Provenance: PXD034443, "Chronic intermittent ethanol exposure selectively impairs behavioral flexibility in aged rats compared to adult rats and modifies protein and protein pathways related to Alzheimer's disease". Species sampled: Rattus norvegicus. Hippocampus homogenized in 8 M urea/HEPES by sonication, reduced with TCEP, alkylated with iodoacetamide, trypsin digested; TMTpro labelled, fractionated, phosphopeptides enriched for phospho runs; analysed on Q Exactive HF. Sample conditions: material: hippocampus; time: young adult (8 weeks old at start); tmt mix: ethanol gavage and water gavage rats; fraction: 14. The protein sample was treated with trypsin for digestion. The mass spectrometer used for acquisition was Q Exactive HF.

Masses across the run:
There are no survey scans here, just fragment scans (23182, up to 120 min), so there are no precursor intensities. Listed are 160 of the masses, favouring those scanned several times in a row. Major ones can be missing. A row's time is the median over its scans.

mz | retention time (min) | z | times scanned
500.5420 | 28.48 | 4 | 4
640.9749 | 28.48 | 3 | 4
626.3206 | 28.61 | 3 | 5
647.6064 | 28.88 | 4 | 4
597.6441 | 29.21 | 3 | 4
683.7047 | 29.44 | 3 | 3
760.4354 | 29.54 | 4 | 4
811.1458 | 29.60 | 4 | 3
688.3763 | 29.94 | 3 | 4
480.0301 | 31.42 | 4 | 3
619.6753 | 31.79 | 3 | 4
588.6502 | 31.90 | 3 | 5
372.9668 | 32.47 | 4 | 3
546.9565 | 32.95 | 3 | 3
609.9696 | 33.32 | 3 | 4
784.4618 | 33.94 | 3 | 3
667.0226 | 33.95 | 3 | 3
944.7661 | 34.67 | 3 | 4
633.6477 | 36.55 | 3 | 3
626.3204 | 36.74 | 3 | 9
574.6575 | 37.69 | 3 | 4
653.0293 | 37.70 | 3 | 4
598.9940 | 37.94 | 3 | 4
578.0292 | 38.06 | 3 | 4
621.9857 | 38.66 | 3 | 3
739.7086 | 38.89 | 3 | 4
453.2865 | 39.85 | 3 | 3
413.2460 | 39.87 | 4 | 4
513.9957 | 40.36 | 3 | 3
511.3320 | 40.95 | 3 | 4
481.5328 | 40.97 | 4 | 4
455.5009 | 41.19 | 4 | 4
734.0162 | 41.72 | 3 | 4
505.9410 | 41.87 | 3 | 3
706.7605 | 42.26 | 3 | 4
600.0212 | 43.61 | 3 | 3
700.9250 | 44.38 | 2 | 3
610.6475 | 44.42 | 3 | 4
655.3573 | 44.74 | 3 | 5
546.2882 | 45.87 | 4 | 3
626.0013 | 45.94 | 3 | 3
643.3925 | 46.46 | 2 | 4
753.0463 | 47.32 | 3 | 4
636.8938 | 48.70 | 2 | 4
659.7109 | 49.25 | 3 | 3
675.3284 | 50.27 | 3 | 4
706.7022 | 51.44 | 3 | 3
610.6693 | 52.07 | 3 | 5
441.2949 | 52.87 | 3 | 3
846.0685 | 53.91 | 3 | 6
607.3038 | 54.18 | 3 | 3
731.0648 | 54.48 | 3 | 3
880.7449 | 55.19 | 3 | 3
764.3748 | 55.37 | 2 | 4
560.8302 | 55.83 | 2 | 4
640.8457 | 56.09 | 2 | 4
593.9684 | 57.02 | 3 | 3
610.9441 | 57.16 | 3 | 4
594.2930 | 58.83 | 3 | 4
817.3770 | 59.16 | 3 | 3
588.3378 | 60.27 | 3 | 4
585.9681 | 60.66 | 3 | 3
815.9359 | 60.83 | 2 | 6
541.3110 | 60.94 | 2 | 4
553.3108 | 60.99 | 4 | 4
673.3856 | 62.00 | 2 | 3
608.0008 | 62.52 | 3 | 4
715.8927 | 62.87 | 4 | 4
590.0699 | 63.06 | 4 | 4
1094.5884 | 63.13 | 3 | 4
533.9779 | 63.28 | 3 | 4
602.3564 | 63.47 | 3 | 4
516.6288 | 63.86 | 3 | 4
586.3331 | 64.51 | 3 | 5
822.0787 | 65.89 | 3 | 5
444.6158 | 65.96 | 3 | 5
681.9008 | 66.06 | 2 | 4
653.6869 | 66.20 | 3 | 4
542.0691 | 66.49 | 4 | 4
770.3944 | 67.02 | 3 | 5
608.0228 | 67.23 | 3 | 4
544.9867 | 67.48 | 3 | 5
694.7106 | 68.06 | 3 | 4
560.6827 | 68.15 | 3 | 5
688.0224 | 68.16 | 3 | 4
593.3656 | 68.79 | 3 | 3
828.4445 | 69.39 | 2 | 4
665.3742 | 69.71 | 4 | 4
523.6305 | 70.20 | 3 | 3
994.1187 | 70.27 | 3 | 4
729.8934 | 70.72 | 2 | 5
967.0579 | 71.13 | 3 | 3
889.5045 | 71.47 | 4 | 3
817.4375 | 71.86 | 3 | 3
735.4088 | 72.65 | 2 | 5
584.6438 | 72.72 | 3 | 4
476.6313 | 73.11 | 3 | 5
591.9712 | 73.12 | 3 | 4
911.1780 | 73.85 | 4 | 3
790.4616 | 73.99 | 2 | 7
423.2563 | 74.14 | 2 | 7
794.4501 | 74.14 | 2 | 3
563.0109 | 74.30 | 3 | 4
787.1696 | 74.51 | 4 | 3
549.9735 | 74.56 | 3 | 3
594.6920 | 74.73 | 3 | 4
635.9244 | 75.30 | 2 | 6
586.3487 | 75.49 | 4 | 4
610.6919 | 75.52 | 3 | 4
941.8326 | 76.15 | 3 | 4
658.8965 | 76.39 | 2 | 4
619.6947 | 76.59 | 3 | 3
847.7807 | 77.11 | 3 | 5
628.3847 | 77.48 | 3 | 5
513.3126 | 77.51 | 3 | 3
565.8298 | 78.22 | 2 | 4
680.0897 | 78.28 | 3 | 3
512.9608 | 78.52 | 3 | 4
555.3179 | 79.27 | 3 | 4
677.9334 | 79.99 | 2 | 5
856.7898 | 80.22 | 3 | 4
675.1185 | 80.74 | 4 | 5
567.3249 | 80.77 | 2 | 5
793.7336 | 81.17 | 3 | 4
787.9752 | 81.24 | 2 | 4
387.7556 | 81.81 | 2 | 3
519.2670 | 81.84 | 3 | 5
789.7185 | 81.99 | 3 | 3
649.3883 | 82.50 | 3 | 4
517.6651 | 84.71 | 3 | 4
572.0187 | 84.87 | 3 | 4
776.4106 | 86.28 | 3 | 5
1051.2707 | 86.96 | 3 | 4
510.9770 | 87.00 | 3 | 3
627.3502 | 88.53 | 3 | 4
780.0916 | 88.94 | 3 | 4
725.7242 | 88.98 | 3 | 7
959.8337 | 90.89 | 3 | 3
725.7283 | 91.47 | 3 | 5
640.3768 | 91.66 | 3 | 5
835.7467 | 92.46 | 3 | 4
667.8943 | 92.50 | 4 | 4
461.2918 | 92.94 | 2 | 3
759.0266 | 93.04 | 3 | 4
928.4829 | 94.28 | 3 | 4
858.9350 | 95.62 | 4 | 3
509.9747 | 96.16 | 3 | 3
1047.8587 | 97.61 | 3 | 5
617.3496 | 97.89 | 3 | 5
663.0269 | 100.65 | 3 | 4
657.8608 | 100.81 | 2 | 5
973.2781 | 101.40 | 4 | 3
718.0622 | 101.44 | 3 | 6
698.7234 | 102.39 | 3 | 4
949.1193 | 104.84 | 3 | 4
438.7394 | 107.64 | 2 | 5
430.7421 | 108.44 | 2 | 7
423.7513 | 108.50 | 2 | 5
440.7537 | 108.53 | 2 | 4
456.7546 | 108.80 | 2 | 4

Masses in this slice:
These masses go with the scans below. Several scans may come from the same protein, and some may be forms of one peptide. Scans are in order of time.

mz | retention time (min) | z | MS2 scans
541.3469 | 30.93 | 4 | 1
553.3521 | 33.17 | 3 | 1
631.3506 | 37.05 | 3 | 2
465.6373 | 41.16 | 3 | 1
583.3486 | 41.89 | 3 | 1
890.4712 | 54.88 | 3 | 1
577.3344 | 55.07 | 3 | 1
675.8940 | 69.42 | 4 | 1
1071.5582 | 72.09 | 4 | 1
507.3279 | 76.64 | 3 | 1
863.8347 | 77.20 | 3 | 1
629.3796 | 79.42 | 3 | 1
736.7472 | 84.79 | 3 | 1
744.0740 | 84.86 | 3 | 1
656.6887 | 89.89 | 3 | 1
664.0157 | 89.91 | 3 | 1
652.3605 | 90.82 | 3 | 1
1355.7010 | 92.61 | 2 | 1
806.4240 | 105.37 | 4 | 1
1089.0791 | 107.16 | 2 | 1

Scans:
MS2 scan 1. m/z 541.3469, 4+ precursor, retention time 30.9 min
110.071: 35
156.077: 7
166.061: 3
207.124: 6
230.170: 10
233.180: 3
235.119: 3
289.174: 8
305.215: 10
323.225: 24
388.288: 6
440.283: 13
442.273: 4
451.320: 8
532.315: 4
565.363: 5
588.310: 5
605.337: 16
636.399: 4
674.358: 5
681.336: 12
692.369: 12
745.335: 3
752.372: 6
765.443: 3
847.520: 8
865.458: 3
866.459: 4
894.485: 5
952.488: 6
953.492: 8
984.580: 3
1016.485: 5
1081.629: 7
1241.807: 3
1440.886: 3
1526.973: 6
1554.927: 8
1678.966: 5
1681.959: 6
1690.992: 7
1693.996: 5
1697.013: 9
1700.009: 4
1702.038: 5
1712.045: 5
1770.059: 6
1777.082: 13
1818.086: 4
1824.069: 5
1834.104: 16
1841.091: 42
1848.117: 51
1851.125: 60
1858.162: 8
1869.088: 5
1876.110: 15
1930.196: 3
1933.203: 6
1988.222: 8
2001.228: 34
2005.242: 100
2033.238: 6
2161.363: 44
Fragment matches:
mz,ion
451.320,y1 +K[+304.2071]
565.363,y2 +N
636.399,y3 +A
765.443,y4 +E
894.485,y5 +E
1526.973,b5
1712.045,b7 +AN
847.520,b7-H2O(2+)
305.215,intact tag
Candidate: [+304.2071]-K[+304.2071]K[+304.2071]VEEANK[+304.2071] [strong, 90%]

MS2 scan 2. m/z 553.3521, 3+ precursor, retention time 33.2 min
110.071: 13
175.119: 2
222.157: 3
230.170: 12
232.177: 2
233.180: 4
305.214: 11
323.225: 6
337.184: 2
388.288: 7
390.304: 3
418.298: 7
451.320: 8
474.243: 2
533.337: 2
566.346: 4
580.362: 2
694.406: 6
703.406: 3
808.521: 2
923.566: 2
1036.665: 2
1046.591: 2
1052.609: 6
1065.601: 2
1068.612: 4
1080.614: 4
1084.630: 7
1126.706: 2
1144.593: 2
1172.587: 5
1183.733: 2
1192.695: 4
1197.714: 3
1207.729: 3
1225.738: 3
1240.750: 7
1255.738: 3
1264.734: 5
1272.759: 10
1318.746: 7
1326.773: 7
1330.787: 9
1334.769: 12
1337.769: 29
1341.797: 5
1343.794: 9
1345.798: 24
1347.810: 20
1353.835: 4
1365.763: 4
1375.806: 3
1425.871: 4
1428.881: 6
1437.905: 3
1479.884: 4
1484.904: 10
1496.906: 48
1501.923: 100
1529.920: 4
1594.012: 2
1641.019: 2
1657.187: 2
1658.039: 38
Fragment matches:
mz,ion
451.320,y1 +K[+304.2071]
580.362,y2 +E
694.406,y4 +GG
1126.706,y5 +K[+304.2071]
1240.750,y6 +N
418.298,b1 +[+304.2071]-L
1207.729,b6
390.304,a1
1658.039,prec
305.214,intact tag
Candidate: [+304.2071]-LNK[+304.2071]GGEK[+304.2071] [strong, 90%]

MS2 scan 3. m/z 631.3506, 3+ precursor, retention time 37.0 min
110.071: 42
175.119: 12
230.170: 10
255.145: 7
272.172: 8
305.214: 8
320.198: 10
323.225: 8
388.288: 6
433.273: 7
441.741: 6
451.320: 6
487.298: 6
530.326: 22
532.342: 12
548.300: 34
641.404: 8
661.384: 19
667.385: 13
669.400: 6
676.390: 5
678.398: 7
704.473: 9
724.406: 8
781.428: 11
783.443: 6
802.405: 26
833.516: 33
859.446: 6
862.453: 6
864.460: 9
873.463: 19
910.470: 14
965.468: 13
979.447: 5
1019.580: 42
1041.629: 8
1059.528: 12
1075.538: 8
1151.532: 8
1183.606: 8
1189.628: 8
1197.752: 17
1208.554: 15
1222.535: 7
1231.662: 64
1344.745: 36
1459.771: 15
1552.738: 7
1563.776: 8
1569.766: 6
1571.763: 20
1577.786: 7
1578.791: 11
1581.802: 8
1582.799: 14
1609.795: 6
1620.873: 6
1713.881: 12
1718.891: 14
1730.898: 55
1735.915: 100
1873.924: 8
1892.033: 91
Fragment matches:
mz,ion
175.119,y1 +R
272.172,y2 +P
704.473,y3 +K[+304.2071]
833.516,y4 +E
1019.580,y6 +AD
1231.662,y8 +PN[+0.9840]
1344.745,y9 +L
1459.771,y10 +D
433.273,b1 +[+304.2071]-Q
548.300,b2 +D
661.384,b3 +L
873.463,b5 +PN[+0.9840]
1059.528,b7 +AD
1620.873,b9 +EK[+304.2071]
255.145,y2-NH3
1892.033,prec
305.214,intact tag
Candidate: [+304.2071]-QDLPN[+0.9840]ADEK[+304.2071]PR [very strong, 99%]

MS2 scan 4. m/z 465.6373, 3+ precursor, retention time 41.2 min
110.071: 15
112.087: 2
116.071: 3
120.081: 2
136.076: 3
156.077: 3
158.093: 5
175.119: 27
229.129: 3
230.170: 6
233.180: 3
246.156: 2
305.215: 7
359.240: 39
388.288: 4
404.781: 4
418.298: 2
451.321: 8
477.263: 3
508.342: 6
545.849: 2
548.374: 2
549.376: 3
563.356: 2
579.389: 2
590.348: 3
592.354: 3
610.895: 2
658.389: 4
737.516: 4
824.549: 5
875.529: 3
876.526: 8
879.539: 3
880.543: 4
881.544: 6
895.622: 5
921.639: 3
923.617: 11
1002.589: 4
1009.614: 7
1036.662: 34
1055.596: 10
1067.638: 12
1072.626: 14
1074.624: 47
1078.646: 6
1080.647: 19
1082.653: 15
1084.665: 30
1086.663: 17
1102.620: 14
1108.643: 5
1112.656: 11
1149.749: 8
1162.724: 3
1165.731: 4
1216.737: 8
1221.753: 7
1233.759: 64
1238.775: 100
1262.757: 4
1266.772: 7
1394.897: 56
Fragment matches:
mz,ion
175.119,y1 +R
246.156,y2 +A
359.240,y3 +I
658.389,y6 +ALD
737.516,b1 +[+304.2071]-K[+304.2071]
404.781,b2(2+) +A
921.639,b3 +L
1036.662,b4 +D
1149.749,b5 +I
610.895,b6(2+) +A
158.093,y1-NH3
229.129,y2-NH3
1394.897,prec
112.087,immonium R-NH3
305.215,intact tag
Candidate: [+304.2071]-K[+304.2071]ALDIAR [moderate, 70%] or [+304.2071]-K[+304.2071]ALDLAR [very weak, 30%]
These differ only by I and L, which have the same mass.

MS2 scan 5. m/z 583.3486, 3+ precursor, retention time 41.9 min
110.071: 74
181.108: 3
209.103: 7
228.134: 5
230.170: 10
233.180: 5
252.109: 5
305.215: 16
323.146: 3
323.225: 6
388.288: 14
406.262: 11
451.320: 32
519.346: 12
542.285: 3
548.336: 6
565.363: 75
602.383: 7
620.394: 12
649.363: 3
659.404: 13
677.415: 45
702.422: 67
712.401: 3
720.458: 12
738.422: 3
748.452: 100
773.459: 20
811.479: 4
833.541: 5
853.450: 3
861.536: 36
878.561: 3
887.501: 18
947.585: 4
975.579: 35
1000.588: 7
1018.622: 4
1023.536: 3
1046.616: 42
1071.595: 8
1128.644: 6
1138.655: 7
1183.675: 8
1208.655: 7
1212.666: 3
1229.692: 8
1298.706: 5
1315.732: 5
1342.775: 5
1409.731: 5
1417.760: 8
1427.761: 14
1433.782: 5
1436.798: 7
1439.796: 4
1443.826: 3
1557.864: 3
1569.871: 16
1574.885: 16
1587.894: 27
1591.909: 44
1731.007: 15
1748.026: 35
Fragment matches:
mz,ion
451.320,y1 +K[+304.2071]
565.363,y2 +N
702.422,y3 +H
773.459,y4 +A
887.501,y5 +N
1000.588,y6 +L
1128.644,y8 +GA
1229.692,y9 +T
1342.775,y10 +L
406.262,b1 +[+304.2071]-T
519.346,b2 +L
620.394,b3 +T
677.415,b4 +G
748.452,b5 +A
861.536,b6 +L
975.579,b7 +N
1046.616,b8 +A
1183.675,b9 +H
649.363,b10(2+) +N
548.336,y2-NH3
1212.666,y9-NH3
602.383,b3-H2O
659.404,b4-H2O
720.458,a5
833.541,a6
947.585,a7
1018.622,a8
1748.026,prec
181.108,internal AH-CO
209.103,internal AH
228.134,internal LN
252.109,internal HN
323.146,internal NAH
110.071,immonium H
305.215,intact tag
Candidate: [+304.2071]-TLTGALNAHNK[+304.2071] [very strong, 99%]

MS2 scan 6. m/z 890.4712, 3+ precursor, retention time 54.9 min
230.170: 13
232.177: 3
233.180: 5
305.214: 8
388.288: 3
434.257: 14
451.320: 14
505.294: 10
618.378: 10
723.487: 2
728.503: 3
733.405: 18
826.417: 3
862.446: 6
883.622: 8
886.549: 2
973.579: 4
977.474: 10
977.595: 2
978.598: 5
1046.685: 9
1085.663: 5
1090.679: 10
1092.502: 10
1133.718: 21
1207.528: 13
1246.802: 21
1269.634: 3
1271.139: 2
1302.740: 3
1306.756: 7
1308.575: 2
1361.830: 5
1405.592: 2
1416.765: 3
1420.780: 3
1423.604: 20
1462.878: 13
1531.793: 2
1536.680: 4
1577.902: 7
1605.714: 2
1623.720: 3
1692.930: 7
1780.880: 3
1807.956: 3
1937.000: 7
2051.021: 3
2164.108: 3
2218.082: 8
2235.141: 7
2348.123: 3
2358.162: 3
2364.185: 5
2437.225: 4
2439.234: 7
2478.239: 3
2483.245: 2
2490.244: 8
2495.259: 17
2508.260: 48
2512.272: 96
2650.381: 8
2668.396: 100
Fragment matches:
mz,ion
451.320,y1 +K[+304.2071]
883.622,y2 +K[+304.2071]
1046.685,y3 +Y
1133.718,y4 +S
1246.802,y5 +I
1361.830,y6 +D
1462.878,y7 +T
1577.902,y8 +D
1692.930,y9 +D
1807.956,y10 +D
1937.000,y11 +E
434.257,b1 +[+304.2071]-E
505.294,b2 +A
618.378,b3 +L
733.405,b4 +D
862.446,b5 +E
977.474,b6 +D
1092.502,b7 +D
1207.528,b8 +D
1308.575,b9 +T
1423.604,b10 +D
1536.680,b11 +I
1623.720,b12 +S
1405.592,b10-H2O
1605.714,b12-H2O
305.214,intact tag
Candidate: [+304.2071]-EALDEDDDTDISYK[+304.2071]K[+304.2071] [very strong, 99%]

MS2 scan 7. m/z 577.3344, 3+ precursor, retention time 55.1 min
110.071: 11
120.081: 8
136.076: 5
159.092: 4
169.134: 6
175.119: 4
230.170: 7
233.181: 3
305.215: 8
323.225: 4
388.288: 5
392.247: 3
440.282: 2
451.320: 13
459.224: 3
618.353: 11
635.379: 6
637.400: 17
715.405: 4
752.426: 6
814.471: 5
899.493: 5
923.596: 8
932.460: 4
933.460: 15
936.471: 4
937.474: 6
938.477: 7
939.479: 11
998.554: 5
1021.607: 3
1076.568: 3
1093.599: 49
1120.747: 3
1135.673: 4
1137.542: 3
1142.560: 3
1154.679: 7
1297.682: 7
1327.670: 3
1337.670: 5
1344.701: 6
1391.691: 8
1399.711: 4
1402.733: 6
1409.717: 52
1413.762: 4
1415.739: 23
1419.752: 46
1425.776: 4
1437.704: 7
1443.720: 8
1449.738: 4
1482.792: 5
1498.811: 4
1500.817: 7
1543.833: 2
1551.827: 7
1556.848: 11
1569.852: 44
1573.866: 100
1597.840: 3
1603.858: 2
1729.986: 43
Fragment matches:
mz,ion
451.320,y1 +K[+304.2071]
637.400,y2 +W
752.426,y3 +D
899.493,y4 +F
998.554,y5 +V
392.247,b1 +[+304.2071]-S
635.379,b3 +SR
1093.599,b7
618.353,b3-NH3
715.405,b4-NH3
814.471,b5-NH3
1076.568,b7-NH3
1729.986,prec
459.224,internal PVFD
120.081,immonium F
159.092,immonium W
305.215,intact tag
Candidate: [+304.2071]-SSRPVFDWK[+304.2071] [very strong, 99%]

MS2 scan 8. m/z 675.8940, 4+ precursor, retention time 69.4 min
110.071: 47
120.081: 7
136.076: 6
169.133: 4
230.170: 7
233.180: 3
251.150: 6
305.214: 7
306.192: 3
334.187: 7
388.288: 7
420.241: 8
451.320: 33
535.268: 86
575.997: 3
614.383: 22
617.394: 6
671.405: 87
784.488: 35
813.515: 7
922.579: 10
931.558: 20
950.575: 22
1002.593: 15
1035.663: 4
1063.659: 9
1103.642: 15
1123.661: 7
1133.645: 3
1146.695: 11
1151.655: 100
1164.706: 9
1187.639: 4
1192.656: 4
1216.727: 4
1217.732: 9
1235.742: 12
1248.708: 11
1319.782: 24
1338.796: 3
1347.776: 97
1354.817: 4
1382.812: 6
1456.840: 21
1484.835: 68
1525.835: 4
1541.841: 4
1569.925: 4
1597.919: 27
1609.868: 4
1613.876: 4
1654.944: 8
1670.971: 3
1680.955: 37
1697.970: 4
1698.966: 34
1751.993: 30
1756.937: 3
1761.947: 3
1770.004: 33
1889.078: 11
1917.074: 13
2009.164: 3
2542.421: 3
Fragment matches:
mz,ion
451.320,y1 +K[+304.2071]
614.383,y2 +Y
671.405,y3 +G
784.488,y4 +L
931.558,y5 +F
1002.593,y6 +A
1103.642,y7 +T
1216.727,y8 +L
420.241,b1 +[+304.2071]-D
535.268,b2 +D
1151.655,b5 +PSK[+304.2071]
1248.708,b6 +P
1347.776,b7 +V
1484.835,b8 +H
1597.919,b9 +L
1698.966,b10 +T
1770.004,b11 +A
1917.074,b12 +F
1133.645,b5-H2O
1680.955,b10-H2O
1751.993,b11-H2O
1123.661,a5
1319.782,a7
1456.840,a8
1569.925,a9
1670.971,a10
1889.078,a12
251.150,internal HL
334.187,internal PVH
617.394,internal PSK[+304.2071]
813.515,internal PSK[+304.2071]PV
950.575,internal PSK[+304.2071]PVH
110.071,immonium H
120.081,immonium F
136.076,immonium Y
305.214,intact tag
Candidate: [+304.2071]-DDPSK[+304.2071]PVHLTAFLGYK[+304.2071] [very strong, 99%]

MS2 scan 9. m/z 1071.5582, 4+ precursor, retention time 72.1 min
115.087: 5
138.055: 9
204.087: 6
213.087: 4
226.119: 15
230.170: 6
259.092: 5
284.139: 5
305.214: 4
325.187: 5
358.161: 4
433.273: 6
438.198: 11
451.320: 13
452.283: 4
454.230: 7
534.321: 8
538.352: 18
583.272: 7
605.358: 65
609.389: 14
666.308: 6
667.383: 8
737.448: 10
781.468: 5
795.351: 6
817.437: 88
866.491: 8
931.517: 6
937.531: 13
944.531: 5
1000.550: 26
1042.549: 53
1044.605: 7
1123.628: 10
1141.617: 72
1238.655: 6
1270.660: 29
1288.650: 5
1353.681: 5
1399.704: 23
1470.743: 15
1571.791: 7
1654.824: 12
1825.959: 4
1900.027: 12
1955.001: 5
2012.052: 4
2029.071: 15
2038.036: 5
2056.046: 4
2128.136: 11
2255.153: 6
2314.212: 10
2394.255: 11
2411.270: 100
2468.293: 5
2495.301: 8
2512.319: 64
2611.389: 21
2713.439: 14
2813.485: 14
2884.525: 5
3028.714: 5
Fragment matches:
mz,ion
451.320,y1 +K[+304.2071]
538.352,y2 +S
609.389,y3 +A
737.448,y4 +Q
866.491,y5 +E
937.531,y6 +A
1123.628,y8 +SV
1238.655,y9 +D
1353.681,y10 +D
1900.027,y12 +NK[+304.2071]
2029.071,y13 +E
2128.136,y14 +V
2314.212,y15 +W
2411.270,y16 +P
2512.319,y17 +T
2611.389,y18 +V
2813.485,y20 +TT
2884.525,y21 +A
433.273,b1 +[+304.2071]-Q
534.321,b2 +T
605.358,b3 +A
817.437,b5 +PD
1042.549,b7 +PQ
1141.617,b8 +V
1270.660,b9 +E
1399.704,b10 +E
1470.743,b11 +A
1571.791,b12 +T
2255.153,b18
2012.052,y13-NH3
2394.255,y16-NH3
2495.301,y17-NH3
1654.824,b13-H2O
213.087,internal PD
226.119,internal PQ
259.092,internal EE
284.139,internal PW
325.187,internal PQV
358.161,internal VEE
438.198,internal PDPQ
454.230,internal PQVE
583.272,internal PQVEE
666.308,internal PDPQVE
305.214,intact tag
Candidate: [+304.2071]-QTAPDPQVEEATTVTPWVENK[+304.2071]DDSVAEQASK[+304.2071] [very strong, 99%]

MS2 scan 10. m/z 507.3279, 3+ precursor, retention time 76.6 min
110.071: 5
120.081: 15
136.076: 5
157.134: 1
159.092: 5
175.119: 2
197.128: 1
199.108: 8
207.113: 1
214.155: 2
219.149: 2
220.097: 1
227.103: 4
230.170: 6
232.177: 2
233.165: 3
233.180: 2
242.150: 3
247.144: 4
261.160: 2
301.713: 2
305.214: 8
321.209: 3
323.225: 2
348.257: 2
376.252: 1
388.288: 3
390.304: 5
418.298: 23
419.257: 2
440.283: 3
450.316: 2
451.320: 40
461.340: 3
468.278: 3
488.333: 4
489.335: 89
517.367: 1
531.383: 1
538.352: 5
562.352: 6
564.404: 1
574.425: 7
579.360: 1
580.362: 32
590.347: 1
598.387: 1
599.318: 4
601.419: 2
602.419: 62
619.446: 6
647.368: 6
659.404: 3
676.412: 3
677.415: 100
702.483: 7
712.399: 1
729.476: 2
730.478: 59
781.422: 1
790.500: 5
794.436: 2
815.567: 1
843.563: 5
Fragment matches:
mz,ion
451.320,y1 +K[+304.2071]
580.362,y2 +E
677.415,y3 +P
790.500,y4 +L
418.298,b1 +[+304.2071]-L
489.335,b2 +A
602.419,b3 +I
730.478,b4 +Q
843.563,b5 +L
562.352,y2-H2O
659.404,y3-H2O
390.304,a1
461.340,a2
574.425,a3
702.483,a4
815.567,a5
199.108,internal PE-CO
214.155,internal IQ-CO
227.103,internal PE
242.150,internal IQ
305.214,intact tag
Candidate: [+304.2071]-LAIQLPEK[+304.2071] [very strong, 99%]

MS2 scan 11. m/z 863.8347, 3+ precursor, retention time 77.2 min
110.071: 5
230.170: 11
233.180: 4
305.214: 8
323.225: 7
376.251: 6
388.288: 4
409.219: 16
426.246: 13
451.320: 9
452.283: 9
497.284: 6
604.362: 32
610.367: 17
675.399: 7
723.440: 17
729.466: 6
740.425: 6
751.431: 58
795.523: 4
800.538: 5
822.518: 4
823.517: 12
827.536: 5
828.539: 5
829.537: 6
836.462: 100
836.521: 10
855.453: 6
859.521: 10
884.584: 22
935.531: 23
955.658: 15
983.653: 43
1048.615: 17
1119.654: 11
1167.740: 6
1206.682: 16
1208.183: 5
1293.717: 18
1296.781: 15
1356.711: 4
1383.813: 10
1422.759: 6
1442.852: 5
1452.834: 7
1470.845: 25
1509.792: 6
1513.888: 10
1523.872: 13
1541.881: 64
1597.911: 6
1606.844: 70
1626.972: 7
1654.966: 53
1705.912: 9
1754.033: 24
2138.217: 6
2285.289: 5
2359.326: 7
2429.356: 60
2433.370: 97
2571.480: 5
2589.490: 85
Fragment matches:
mz,ion
426.246,y4
497.284,y5 +A
610.367,y6 +L
836.462,y8 +PE
935.531,y9 +V
1048.615,y10 +L
1119.654,y11 +A
1206.682,y12 +S
1293.717,y13 +S
1422.759,y14 +E
1509.792,y15 +S
1606.844,y16 +P
1705.912,y17 +V
2138.217,y18 +K[+304.2071]
452.283,b1 +[+304.2071]-F
884.584,b2 +K[+304.2071]
983.653,b3 +V
1167.740,b5 +PS
1296.781,b6 +E
1383.813,b7 +S
1470.845,b8 +S
1541.881,b9 +A
1654.966,b10 +L
1754.033,b11 +V
1208.183,b18(2+)
409.219,y4-NH3
1452.834,b8-H2O
1523.872,b9-H2O
955.658,a3
1442.852,a8
1513.888,a9
1626.972,a10
2589.490,prec
305.214,intact tag
Candidate: [+304.2071]-FK[+304.2071]VPSESSALVPELAPGPR [very strong, 99%]

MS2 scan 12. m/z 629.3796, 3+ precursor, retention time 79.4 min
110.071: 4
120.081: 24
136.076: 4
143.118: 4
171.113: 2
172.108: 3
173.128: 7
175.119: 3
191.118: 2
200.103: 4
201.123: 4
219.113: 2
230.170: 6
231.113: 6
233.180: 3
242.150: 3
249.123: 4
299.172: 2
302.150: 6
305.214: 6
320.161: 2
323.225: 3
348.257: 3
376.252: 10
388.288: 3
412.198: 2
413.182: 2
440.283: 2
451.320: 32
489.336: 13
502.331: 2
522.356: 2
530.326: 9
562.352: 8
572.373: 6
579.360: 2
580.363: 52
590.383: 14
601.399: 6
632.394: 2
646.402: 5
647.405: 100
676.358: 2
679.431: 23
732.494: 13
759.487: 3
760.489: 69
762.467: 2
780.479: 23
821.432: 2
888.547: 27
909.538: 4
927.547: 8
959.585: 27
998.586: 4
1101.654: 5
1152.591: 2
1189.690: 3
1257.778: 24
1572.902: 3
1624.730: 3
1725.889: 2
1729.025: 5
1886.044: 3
Fragment matches:
mz,ion
451.320,y1 +K[+304.2071]
580.363,y2 +E
679.431,y3 +V
780.479,y4 +T
927.547,y5 +F
998.586,y6 +A
376.252,b1 +[+304.2071]-A
489.336,b2 +I
590.383,b3 +T
647.405,b4 +G
760.489,b5 +I
888.547,b6 +Q
959.585,b7 +A
562.352,y2-H2O
762.467,y4-H2O
909.538,y5-H2O
572.373,b3-H2O
1189.690,b9-H2O
348.257,a1
732.494,a5
143.118,internal GI-CO
171.113,internal GI
172.108,internal QA-CO
173.128,internal TV-CO
191.118,internal AF-CO
200.103,internal QA
201.123,internal TV
219.113,internal AF
231.113,internal FT-H2O
242.150,internal IQ
249.123,internal FT
299.172,internal GIQ
302.150,internal AFT-H2O
320.161,internal AFT
120.081,immonium F
305.214,intact tag
Candidate: [+304.2071]-AITGIQAFTVEK[+304.2071] [very strong, 99%]

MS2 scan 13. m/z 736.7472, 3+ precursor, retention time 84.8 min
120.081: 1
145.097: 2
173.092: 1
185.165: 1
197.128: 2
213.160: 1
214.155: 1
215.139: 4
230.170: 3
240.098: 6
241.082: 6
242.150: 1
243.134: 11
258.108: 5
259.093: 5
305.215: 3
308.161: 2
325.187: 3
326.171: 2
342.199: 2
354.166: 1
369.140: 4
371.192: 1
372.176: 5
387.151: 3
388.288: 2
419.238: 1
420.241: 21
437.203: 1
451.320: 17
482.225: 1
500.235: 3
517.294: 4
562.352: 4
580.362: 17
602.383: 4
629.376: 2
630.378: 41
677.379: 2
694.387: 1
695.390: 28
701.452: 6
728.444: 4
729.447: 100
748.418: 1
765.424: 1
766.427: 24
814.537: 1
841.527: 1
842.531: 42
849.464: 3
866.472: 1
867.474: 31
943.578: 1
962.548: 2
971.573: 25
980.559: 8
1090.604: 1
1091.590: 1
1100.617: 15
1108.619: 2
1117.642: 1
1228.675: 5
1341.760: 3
Fragment matches:
mz,ion
451.320,y1 +K[+304.2071]
580.362,y2 +E
695.390,y3 +D
766.427,y4 +A
867.474,y5 +T
980.559,y6 +L
1108.619,y7 +Q
420.241,b1 +[+304.2071]-D
517.294,b2 +P
630.378,b3 +L
729.447,b4 +V
842.531,b5 +L
971.573,b6 +E
1100.617,b7 +E
1228.675,b8 +Q
1341.760,b9 +L
562.352,y2-H2O
677.379,y3-H2O
748.418,y4-H2O
849.464,y5-H2O
962.548,y6-H2O
1090.604,y7-H2O
1091.590,y7-NH3
602.383,a3
701.452,a4
814.537,a5
943.578,a6
145.097,internal TA-CO
173.092,internal TA
185.165,internal LV-CO
197.128,internal LT-H2O
213.160,internal LV
214.155,internal QL-CO
215.139,internal LT
240.098,internal EQ-H2O
241.082,internal EE-H2O
242.150,internal QL
243.134,internal LE
258.108,internal EQ
259.093,internal EE
354.166,internal LEE-H2O
369.140,internal EEQ-H2O
371.192,internal EQL
372.176,internal LEE
387.151,internal EEQ
500.235,internal LEEQ
305.215,intact tag
Candidate: [+304.2071]-DPLVLEEQLTADEK[+304.2071] [very strong, 99%]

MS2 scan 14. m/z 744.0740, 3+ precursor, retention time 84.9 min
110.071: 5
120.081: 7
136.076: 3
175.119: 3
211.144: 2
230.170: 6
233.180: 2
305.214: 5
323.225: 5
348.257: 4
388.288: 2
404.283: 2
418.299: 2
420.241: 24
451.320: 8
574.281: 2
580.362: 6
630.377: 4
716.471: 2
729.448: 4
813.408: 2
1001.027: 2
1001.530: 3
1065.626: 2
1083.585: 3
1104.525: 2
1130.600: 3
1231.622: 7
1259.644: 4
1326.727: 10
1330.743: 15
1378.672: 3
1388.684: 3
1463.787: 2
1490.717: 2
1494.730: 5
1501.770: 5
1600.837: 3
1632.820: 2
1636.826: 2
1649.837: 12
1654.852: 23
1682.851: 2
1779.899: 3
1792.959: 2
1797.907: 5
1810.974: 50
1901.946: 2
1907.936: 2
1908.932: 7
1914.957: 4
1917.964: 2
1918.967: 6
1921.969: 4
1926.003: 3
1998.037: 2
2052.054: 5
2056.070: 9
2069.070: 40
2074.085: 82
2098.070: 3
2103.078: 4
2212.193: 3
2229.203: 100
Compared with scan 13, the neutral mass is about 21.98 Da heavier. Recurring here: scan 13's b1, b3, b4, y1 and y2.
Fragment matches:
mz,ion
451.320,y1 +K[+304.2071]
580.362,y2 +E
1259.644,y8
1388.684,y9 +E
1501.770,y10 +L
1600.837,y11 +V
1810.974,y13 +PL
420.241,b1 +[+304.2071]-D
630.377,b3 +PL
729.448,b4 +V
1779.899,b13
1792.959,y13-H2O
305.214,intact tag
Candidate: [+304.2071]-DPLVLEEQLTADEK[+304.2071] with a sodium ion in place of a proton (+21.982 Da) (unlocalised) [strong, 90%]

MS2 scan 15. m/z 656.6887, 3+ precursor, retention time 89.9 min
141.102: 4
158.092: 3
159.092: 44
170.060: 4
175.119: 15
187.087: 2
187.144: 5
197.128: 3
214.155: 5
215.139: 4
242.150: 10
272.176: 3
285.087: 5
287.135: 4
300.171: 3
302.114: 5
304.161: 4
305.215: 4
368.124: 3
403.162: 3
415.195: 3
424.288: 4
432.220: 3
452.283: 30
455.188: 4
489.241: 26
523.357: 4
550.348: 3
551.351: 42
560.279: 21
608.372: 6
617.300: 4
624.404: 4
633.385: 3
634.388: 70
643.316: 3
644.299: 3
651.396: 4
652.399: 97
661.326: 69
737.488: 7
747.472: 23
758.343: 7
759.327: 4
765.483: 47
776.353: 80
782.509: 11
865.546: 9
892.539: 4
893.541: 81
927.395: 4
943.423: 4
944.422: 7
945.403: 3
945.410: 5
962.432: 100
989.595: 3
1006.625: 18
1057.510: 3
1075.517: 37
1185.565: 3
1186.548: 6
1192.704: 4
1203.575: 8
Fragment matches:
mz,ion
175.119,y1 +R
304.161,y2 +E
432.220,y3 +Q
489.241,y4 +G
560.279,y5 +A
661.326,y6 +T
776.353,y7 +D
962.432,y8 +W
1075.517,y9 +I
1203.575,y10 +Q
452.283,b1 +[+304.2071]-F
551.351,b2 +V
652.399,b3 +T
765.483,b4 +L
893.541,b5 +Q
1006.625,b6 +I
1192.704,b7 +W
158.092,y1-NH3
287.135,y2-NH3
415.195,y3-NH3
643.316,y6-H2O
644.299,y6-NH3
758.343,y7-H2O
759.327,y7-NH3
944.422,y8-H2O
945.403,y8-NH3
1057.510,y9-H2O
1185.565,y10-H2O
1186.548,y10-NH3
634.388,b3-H2O
747.472,b4-H2O
989.595,b6-NH3
424.288,a1
523.357,a2
624.404,a3
737.488,a4
865.546,a5
187.144,internal TL-CO
197.128,internal TL-H2O
214.155,internal LQ-CO
215.139,internal TL
242.150,internal LQ
272.176,internal IW-CO
300.171,internal IW
302.114,internal WD
403.162,internal WDT
159.092,immonium W
305.215,intact tag
Candidate: [+304.2071]-FVTLQIWDTAGQER [very strong, 99%]

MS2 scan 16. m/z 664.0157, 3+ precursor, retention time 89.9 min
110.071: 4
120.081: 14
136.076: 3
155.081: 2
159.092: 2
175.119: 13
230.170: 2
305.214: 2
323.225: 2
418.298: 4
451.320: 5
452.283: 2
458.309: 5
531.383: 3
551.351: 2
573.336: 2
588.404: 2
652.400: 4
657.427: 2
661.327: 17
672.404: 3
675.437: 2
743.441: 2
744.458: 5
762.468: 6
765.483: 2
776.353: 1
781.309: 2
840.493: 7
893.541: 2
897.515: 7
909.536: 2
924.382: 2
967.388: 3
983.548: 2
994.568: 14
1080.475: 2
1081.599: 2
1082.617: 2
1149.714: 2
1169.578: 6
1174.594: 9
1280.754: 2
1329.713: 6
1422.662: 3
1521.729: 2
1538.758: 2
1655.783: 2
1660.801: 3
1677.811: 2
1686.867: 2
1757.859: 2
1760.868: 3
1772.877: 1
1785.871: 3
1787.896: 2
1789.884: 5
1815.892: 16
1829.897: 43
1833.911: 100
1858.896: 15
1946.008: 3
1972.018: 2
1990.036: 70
Relative to scan 15, the neutral mass is about 21.98 Da heavier. Shared peaks include scan 15's b1, b2, b3, b4, b5, y1 and y6.
Fragment matches:
mz,ion
175.119,y1 +R
661.327,y6
1538.758,y13
452.283,b1 +[+304.2071]-F
551.351,b2 +V
652.400,b3 +T
765.483,b4 +L
893.541,b5 +Q
1329.713,b8 +IWD[+21.9819]
1686.867,b12
781.309,y7-NH3
967.388,y8-NH3
1080.475,y9-NH3
1422.662,y12-NH3
1521.729,y13-NH3
1990.036,prec
120.081,immonium F
159.092,immonium W
305.214,intact tag
Candidate: [+304.2071]-FVTLQIWDTAGQER + a sodium ion in place of a proton (+21.982 Da) (site open) [strong, 90%]

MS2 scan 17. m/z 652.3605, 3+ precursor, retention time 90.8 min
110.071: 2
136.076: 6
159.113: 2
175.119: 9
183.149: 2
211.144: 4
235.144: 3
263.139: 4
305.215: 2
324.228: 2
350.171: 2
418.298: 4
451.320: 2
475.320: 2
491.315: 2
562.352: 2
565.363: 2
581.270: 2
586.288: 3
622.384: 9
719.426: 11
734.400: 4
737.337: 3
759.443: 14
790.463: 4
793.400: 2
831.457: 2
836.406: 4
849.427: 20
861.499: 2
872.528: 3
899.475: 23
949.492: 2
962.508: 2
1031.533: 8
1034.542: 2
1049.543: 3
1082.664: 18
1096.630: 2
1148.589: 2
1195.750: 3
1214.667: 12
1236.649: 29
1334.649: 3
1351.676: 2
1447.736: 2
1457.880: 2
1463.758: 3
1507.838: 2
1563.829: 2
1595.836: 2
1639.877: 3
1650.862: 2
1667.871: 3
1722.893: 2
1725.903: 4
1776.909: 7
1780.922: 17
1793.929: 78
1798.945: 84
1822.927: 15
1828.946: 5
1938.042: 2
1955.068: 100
Fragment matches: no ion series assigned
Candidate: not identified

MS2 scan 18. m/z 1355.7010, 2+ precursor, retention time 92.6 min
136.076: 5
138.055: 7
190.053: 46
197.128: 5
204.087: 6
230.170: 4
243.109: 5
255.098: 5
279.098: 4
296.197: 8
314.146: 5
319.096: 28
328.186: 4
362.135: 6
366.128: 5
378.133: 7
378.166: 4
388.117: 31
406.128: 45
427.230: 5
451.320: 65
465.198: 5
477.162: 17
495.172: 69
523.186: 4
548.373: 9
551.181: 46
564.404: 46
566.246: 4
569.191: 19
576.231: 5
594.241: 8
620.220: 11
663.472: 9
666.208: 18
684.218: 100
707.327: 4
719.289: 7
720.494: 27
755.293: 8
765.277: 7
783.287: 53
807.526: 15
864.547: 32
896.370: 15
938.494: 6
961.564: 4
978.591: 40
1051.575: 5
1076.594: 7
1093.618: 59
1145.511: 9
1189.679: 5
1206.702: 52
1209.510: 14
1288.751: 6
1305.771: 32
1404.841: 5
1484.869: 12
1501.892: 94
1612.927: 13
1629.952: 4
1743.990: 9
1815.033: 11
Fragment matches:
mz,ion
451.320,y1 +K[+304.2071]
564.404,y2 +I
663.472,y3 +V
720.494,y4 +G
807.526,y5 +S
864.547,y6 +G
978.591,y7 +N
1093.618,y8 +D
1206.702,y9 +I
1305.771,y10 +V
1404.841,y11 +V
1501.892,y12 +P
1629.952,y13 +Q
1743.990,y14 +N
1815.033,y15 +A
190.053,b1 +[+42.0106]-M[+15.9949]
319.096,b2 +E
406.128,b3 +S
569.191,b4 +Y
684.218,b5 +D
783.287,b6 +V
896.370,b7 +I
1209.510,b10 +ANQ
961.564,y7-NH3
1076.594,y8-NH3
1189.679,y9-NH3
1288.751,y10-NH3
1484.869,y12-NH3
1612.927,y13-NH3
255.098,b2-CH4SO
388.117,b3-H2O
551.181,b4-H2O
620.220,b5-CH4SO
666.208,b5-H2O
719.289,b6-CH4SO
765.277,b6-H2O
1145.511,b10-CH4SO
378.133,a3
755.293,a6
197.128,internal PV
243.109,internal NQ
279.098,internal YD
296.197,internal PVV
314.146,internal ANQ
328.186,internal DVI
366.128,internal SYD
378.166,internal YDV
427.230,internal IANQ
465.198,internal SYDV
495.172,internal ESYD
136.076,immonium Y
Candidate: [+42.0106]-M[+15.9949]ESYDVIANQPVVIDNGSGVIK[+304.2071] [very strong, 99%]

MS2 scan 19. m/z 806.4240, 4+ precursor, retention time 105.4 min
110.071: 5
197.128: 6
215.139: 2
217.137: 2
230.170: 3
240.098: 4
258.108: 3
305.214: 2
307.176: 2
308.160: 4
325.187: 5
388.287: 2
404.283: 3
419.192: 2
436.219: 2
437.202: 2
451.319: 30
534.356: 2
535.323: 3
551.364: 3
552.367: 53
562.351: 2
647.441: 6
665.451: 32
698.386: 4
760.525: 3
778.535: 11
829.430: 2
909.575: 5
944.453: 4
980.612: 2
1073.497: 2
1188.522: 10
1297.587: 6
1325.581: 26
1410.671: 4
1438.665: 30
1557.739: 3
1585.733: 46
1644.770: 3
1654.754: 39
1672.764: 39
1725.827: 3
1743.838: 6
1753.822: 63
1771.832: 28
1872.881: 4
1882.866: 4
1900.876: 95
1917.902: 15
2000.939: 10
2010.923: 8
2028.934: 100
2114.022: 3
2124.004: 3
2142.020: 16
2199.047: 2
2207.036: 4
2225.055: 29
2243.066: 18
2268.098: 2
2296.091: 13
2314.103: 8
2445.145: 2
Fragment matches:
mz,ion
451.319,y1 +K[+304.2071]
552.367,y2 +T
665.451,y3 +L
778.535,y4 +L
909.575,y5 +M
980.612,y6 +A
404.283,b1 +[+304.2071]-V
535.323,b2 +M
698.386,b3 +Y
829.430,b4 +M
944.453,b5 +D
1073.497,b6 +E
1188.522,b7 +D
1325.581,b8 +H
1438.665,b9 +L
1585.733,b10 +F
1672.764,b11 +S
1771.832,b12 +V
1900.876,b13 +E
2028.934,b14 +Q
2142.020,b15 +I
2243.066,b16 +T
2314.103,b17 +A
2445.145,b18 +M
534.356,y2-H2O
647.441,y3-H2O
760.525,y4-H2O
1654.754,b11-H2O
1753.822,b12-H2O
1882.866,b13-H2O
2010.923,b14-H2O
2124.004,b15-H2O
2225.055,b16-H2O
2296.091,b17-H2O
1297.587,a8
1410.671,a9
1557.739,a10
1644.770,a11
1743.838,a12
1872.881,a13
2000.939,a14
2114.022,a15
197.128,internal IT-H2O
215.139,internal IT
240.098,internal EQ-H2O
258.108,internal EQ
110.071,immonium H
305.214,intact tag
Candidate: [+304.2071]-VMYMDEDHLFSVEQITAMLLTK[+304.2071] [very strong, 99%]

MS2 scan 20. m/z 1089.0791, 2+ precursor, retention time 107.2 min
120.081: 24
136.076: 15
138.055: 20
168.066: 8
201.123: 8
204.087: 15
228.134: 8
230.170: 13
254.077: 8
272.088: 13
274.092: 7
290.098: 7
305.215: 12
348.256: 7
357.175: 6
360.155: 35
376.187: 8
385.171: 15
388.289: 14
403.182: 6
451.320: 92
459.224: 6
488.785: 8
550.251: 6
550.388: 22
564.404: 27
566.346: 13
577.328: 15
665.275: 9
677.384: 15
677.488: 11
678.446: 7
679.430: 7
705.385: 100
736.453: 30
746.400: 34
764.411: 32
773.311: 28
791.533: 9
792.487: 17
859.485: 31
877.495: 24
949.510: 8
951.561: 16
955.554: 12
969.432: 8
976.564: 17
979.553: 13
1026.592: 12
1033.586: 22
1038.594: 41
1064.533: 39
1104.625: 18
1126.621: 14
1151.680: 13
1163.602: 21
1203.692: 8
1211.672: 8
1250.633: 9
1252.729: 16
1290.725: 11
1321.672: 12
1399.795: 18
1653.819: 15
Fragment matches:
mz,ion
451.320,y1 +K[+304.2071]
564.404,y2 +L
677.488,y3 +L
791.533,y4 +N
951.561,y5 +C[+57.0215]
1038.594,y6 +S
1151.680,y7 +L
1252.729,y8 +T
1399.795,y9 +F
290.098,b3 +DSS
403.182,b4 +L
550.251,b5 +F
665.275,b6 +D
272.088,b3-H2O
385.171,b4-H2O
376.187,internal LFD
120.081,immonium F
305.215,intact tag
Candidate: DSSLFDIFTLSC[+57.0215]NLLK[+304.2071] [very strong, 99%]

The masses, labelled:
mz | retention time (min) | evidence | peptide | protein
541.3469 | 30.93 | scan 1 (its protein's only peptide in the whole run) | [+304.2071]-K[+304.2071]K[+304.2071]VEEANK[+304.2071] | Dab2 (rests on one peptide)
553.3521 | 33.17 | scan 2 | [+304.2071]-LNK[+304.2071]GGEK[+304.2071] | Pbdc1
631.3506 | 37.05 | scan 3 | [+304.2071]-QDLPN[+0.9840]ADEK[+304.2071]PR | Hsph1
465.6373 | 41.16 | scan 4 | [+304.2071]-K[+304.2071]ALDIAR (I or L uncertain) | Gcdh
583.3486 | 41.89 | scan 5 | [+304.2071]-TLTGALNAHNK[+304.2071] | Wdr11
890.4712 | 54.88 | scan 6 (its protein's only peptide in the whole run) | [+304.2071]-EALDEDDDTDISYK[+304.2071]K[+304.2071] | Slc10a4 (rests on one peptide)
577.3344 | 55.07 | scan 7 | [+304.2071]-SSRPVFDWK[+304.2071] | Gcdh
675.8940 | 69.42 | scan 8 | [+304.2071]-DDPSK[+304.2071]PVHLTAFLGYK[+304.2071] | Rpl3
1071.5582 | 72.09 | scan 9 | [+304.2071]-QTAPDPQVEEATTVTPWVENK[+304.2071]DDSVAEQASK[+304.2071] | Nacad
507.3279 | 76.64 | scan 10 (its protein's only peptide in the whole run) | [+304.2071]-LAIQLPEK[+304.2071] | Ift122 (rests on one peptide)
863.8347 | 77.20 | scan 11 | [+304.2071]-FK[+304.2071]VPSESSALVPELAPGPR | Nacad
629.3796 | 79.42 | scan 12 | [+304.2071]-AITGIQAFTVEK[+304.2071] | Gcdh
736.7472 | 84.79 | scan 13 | [+304.2071]-DPLVLEEQLTADEK[+304.2071] | Gcdh
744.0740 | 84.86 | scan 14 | [+304.2071]-DPLVLEEQLTADEK[+304.2071], carrying a sodium ion in place of a proton (+21.982 Da) at an undetermined site | Gcdh
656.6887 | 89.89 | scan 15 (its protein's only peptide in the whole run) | [+304.2071]-FVTLQIWDTAGQER | Rab9b (rests on one peptide)
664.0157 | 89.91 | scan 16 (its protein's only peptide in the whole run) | [+304.2071]-FVTLQIWDTAGQER and a sodium ion in place of a proton (+21.982 Da), position not fixed by the fragments | Rab9b (rests on one peptide)
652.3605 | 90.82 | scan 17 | no label | -
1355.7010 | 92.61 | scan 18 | [+42.0106]-M[+15.9949]ESYDVIANQPVVIDNGSGVIK[+304.2071] | Actr1a
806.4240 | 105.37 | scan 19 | [+304.2071]-VMYMDEDHLFSVEQITAMLLTK[+304.2071] | Hsph1
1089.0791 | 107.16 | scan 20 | DSSLFDIFTLSC[+57.0215]NLLK[+304.2071] | Xpo7

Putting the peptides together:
- Scans 3 and 19: 2 peptides of Heat shock protein 105 kDa (Hsph1, Q66HA8). These scans cover residues 103-124 and 186-196 of its 858 residues.
- Scans 4, 7, 12, 13 and 14: 4 peptides of Glutaryl-CoA dehydrogenase, mitochondrial (Gcdh, A6IY64). These scans cover residues 52-74, 386-392 and 436-447 of its 447 residues.
- Scans 9 and 11: 2 peptides of NAC alpha domain containing (Nacad, A0ABK0L8A8). These scans cover residues 536-566 and 1593-1611 of its 1670 residues.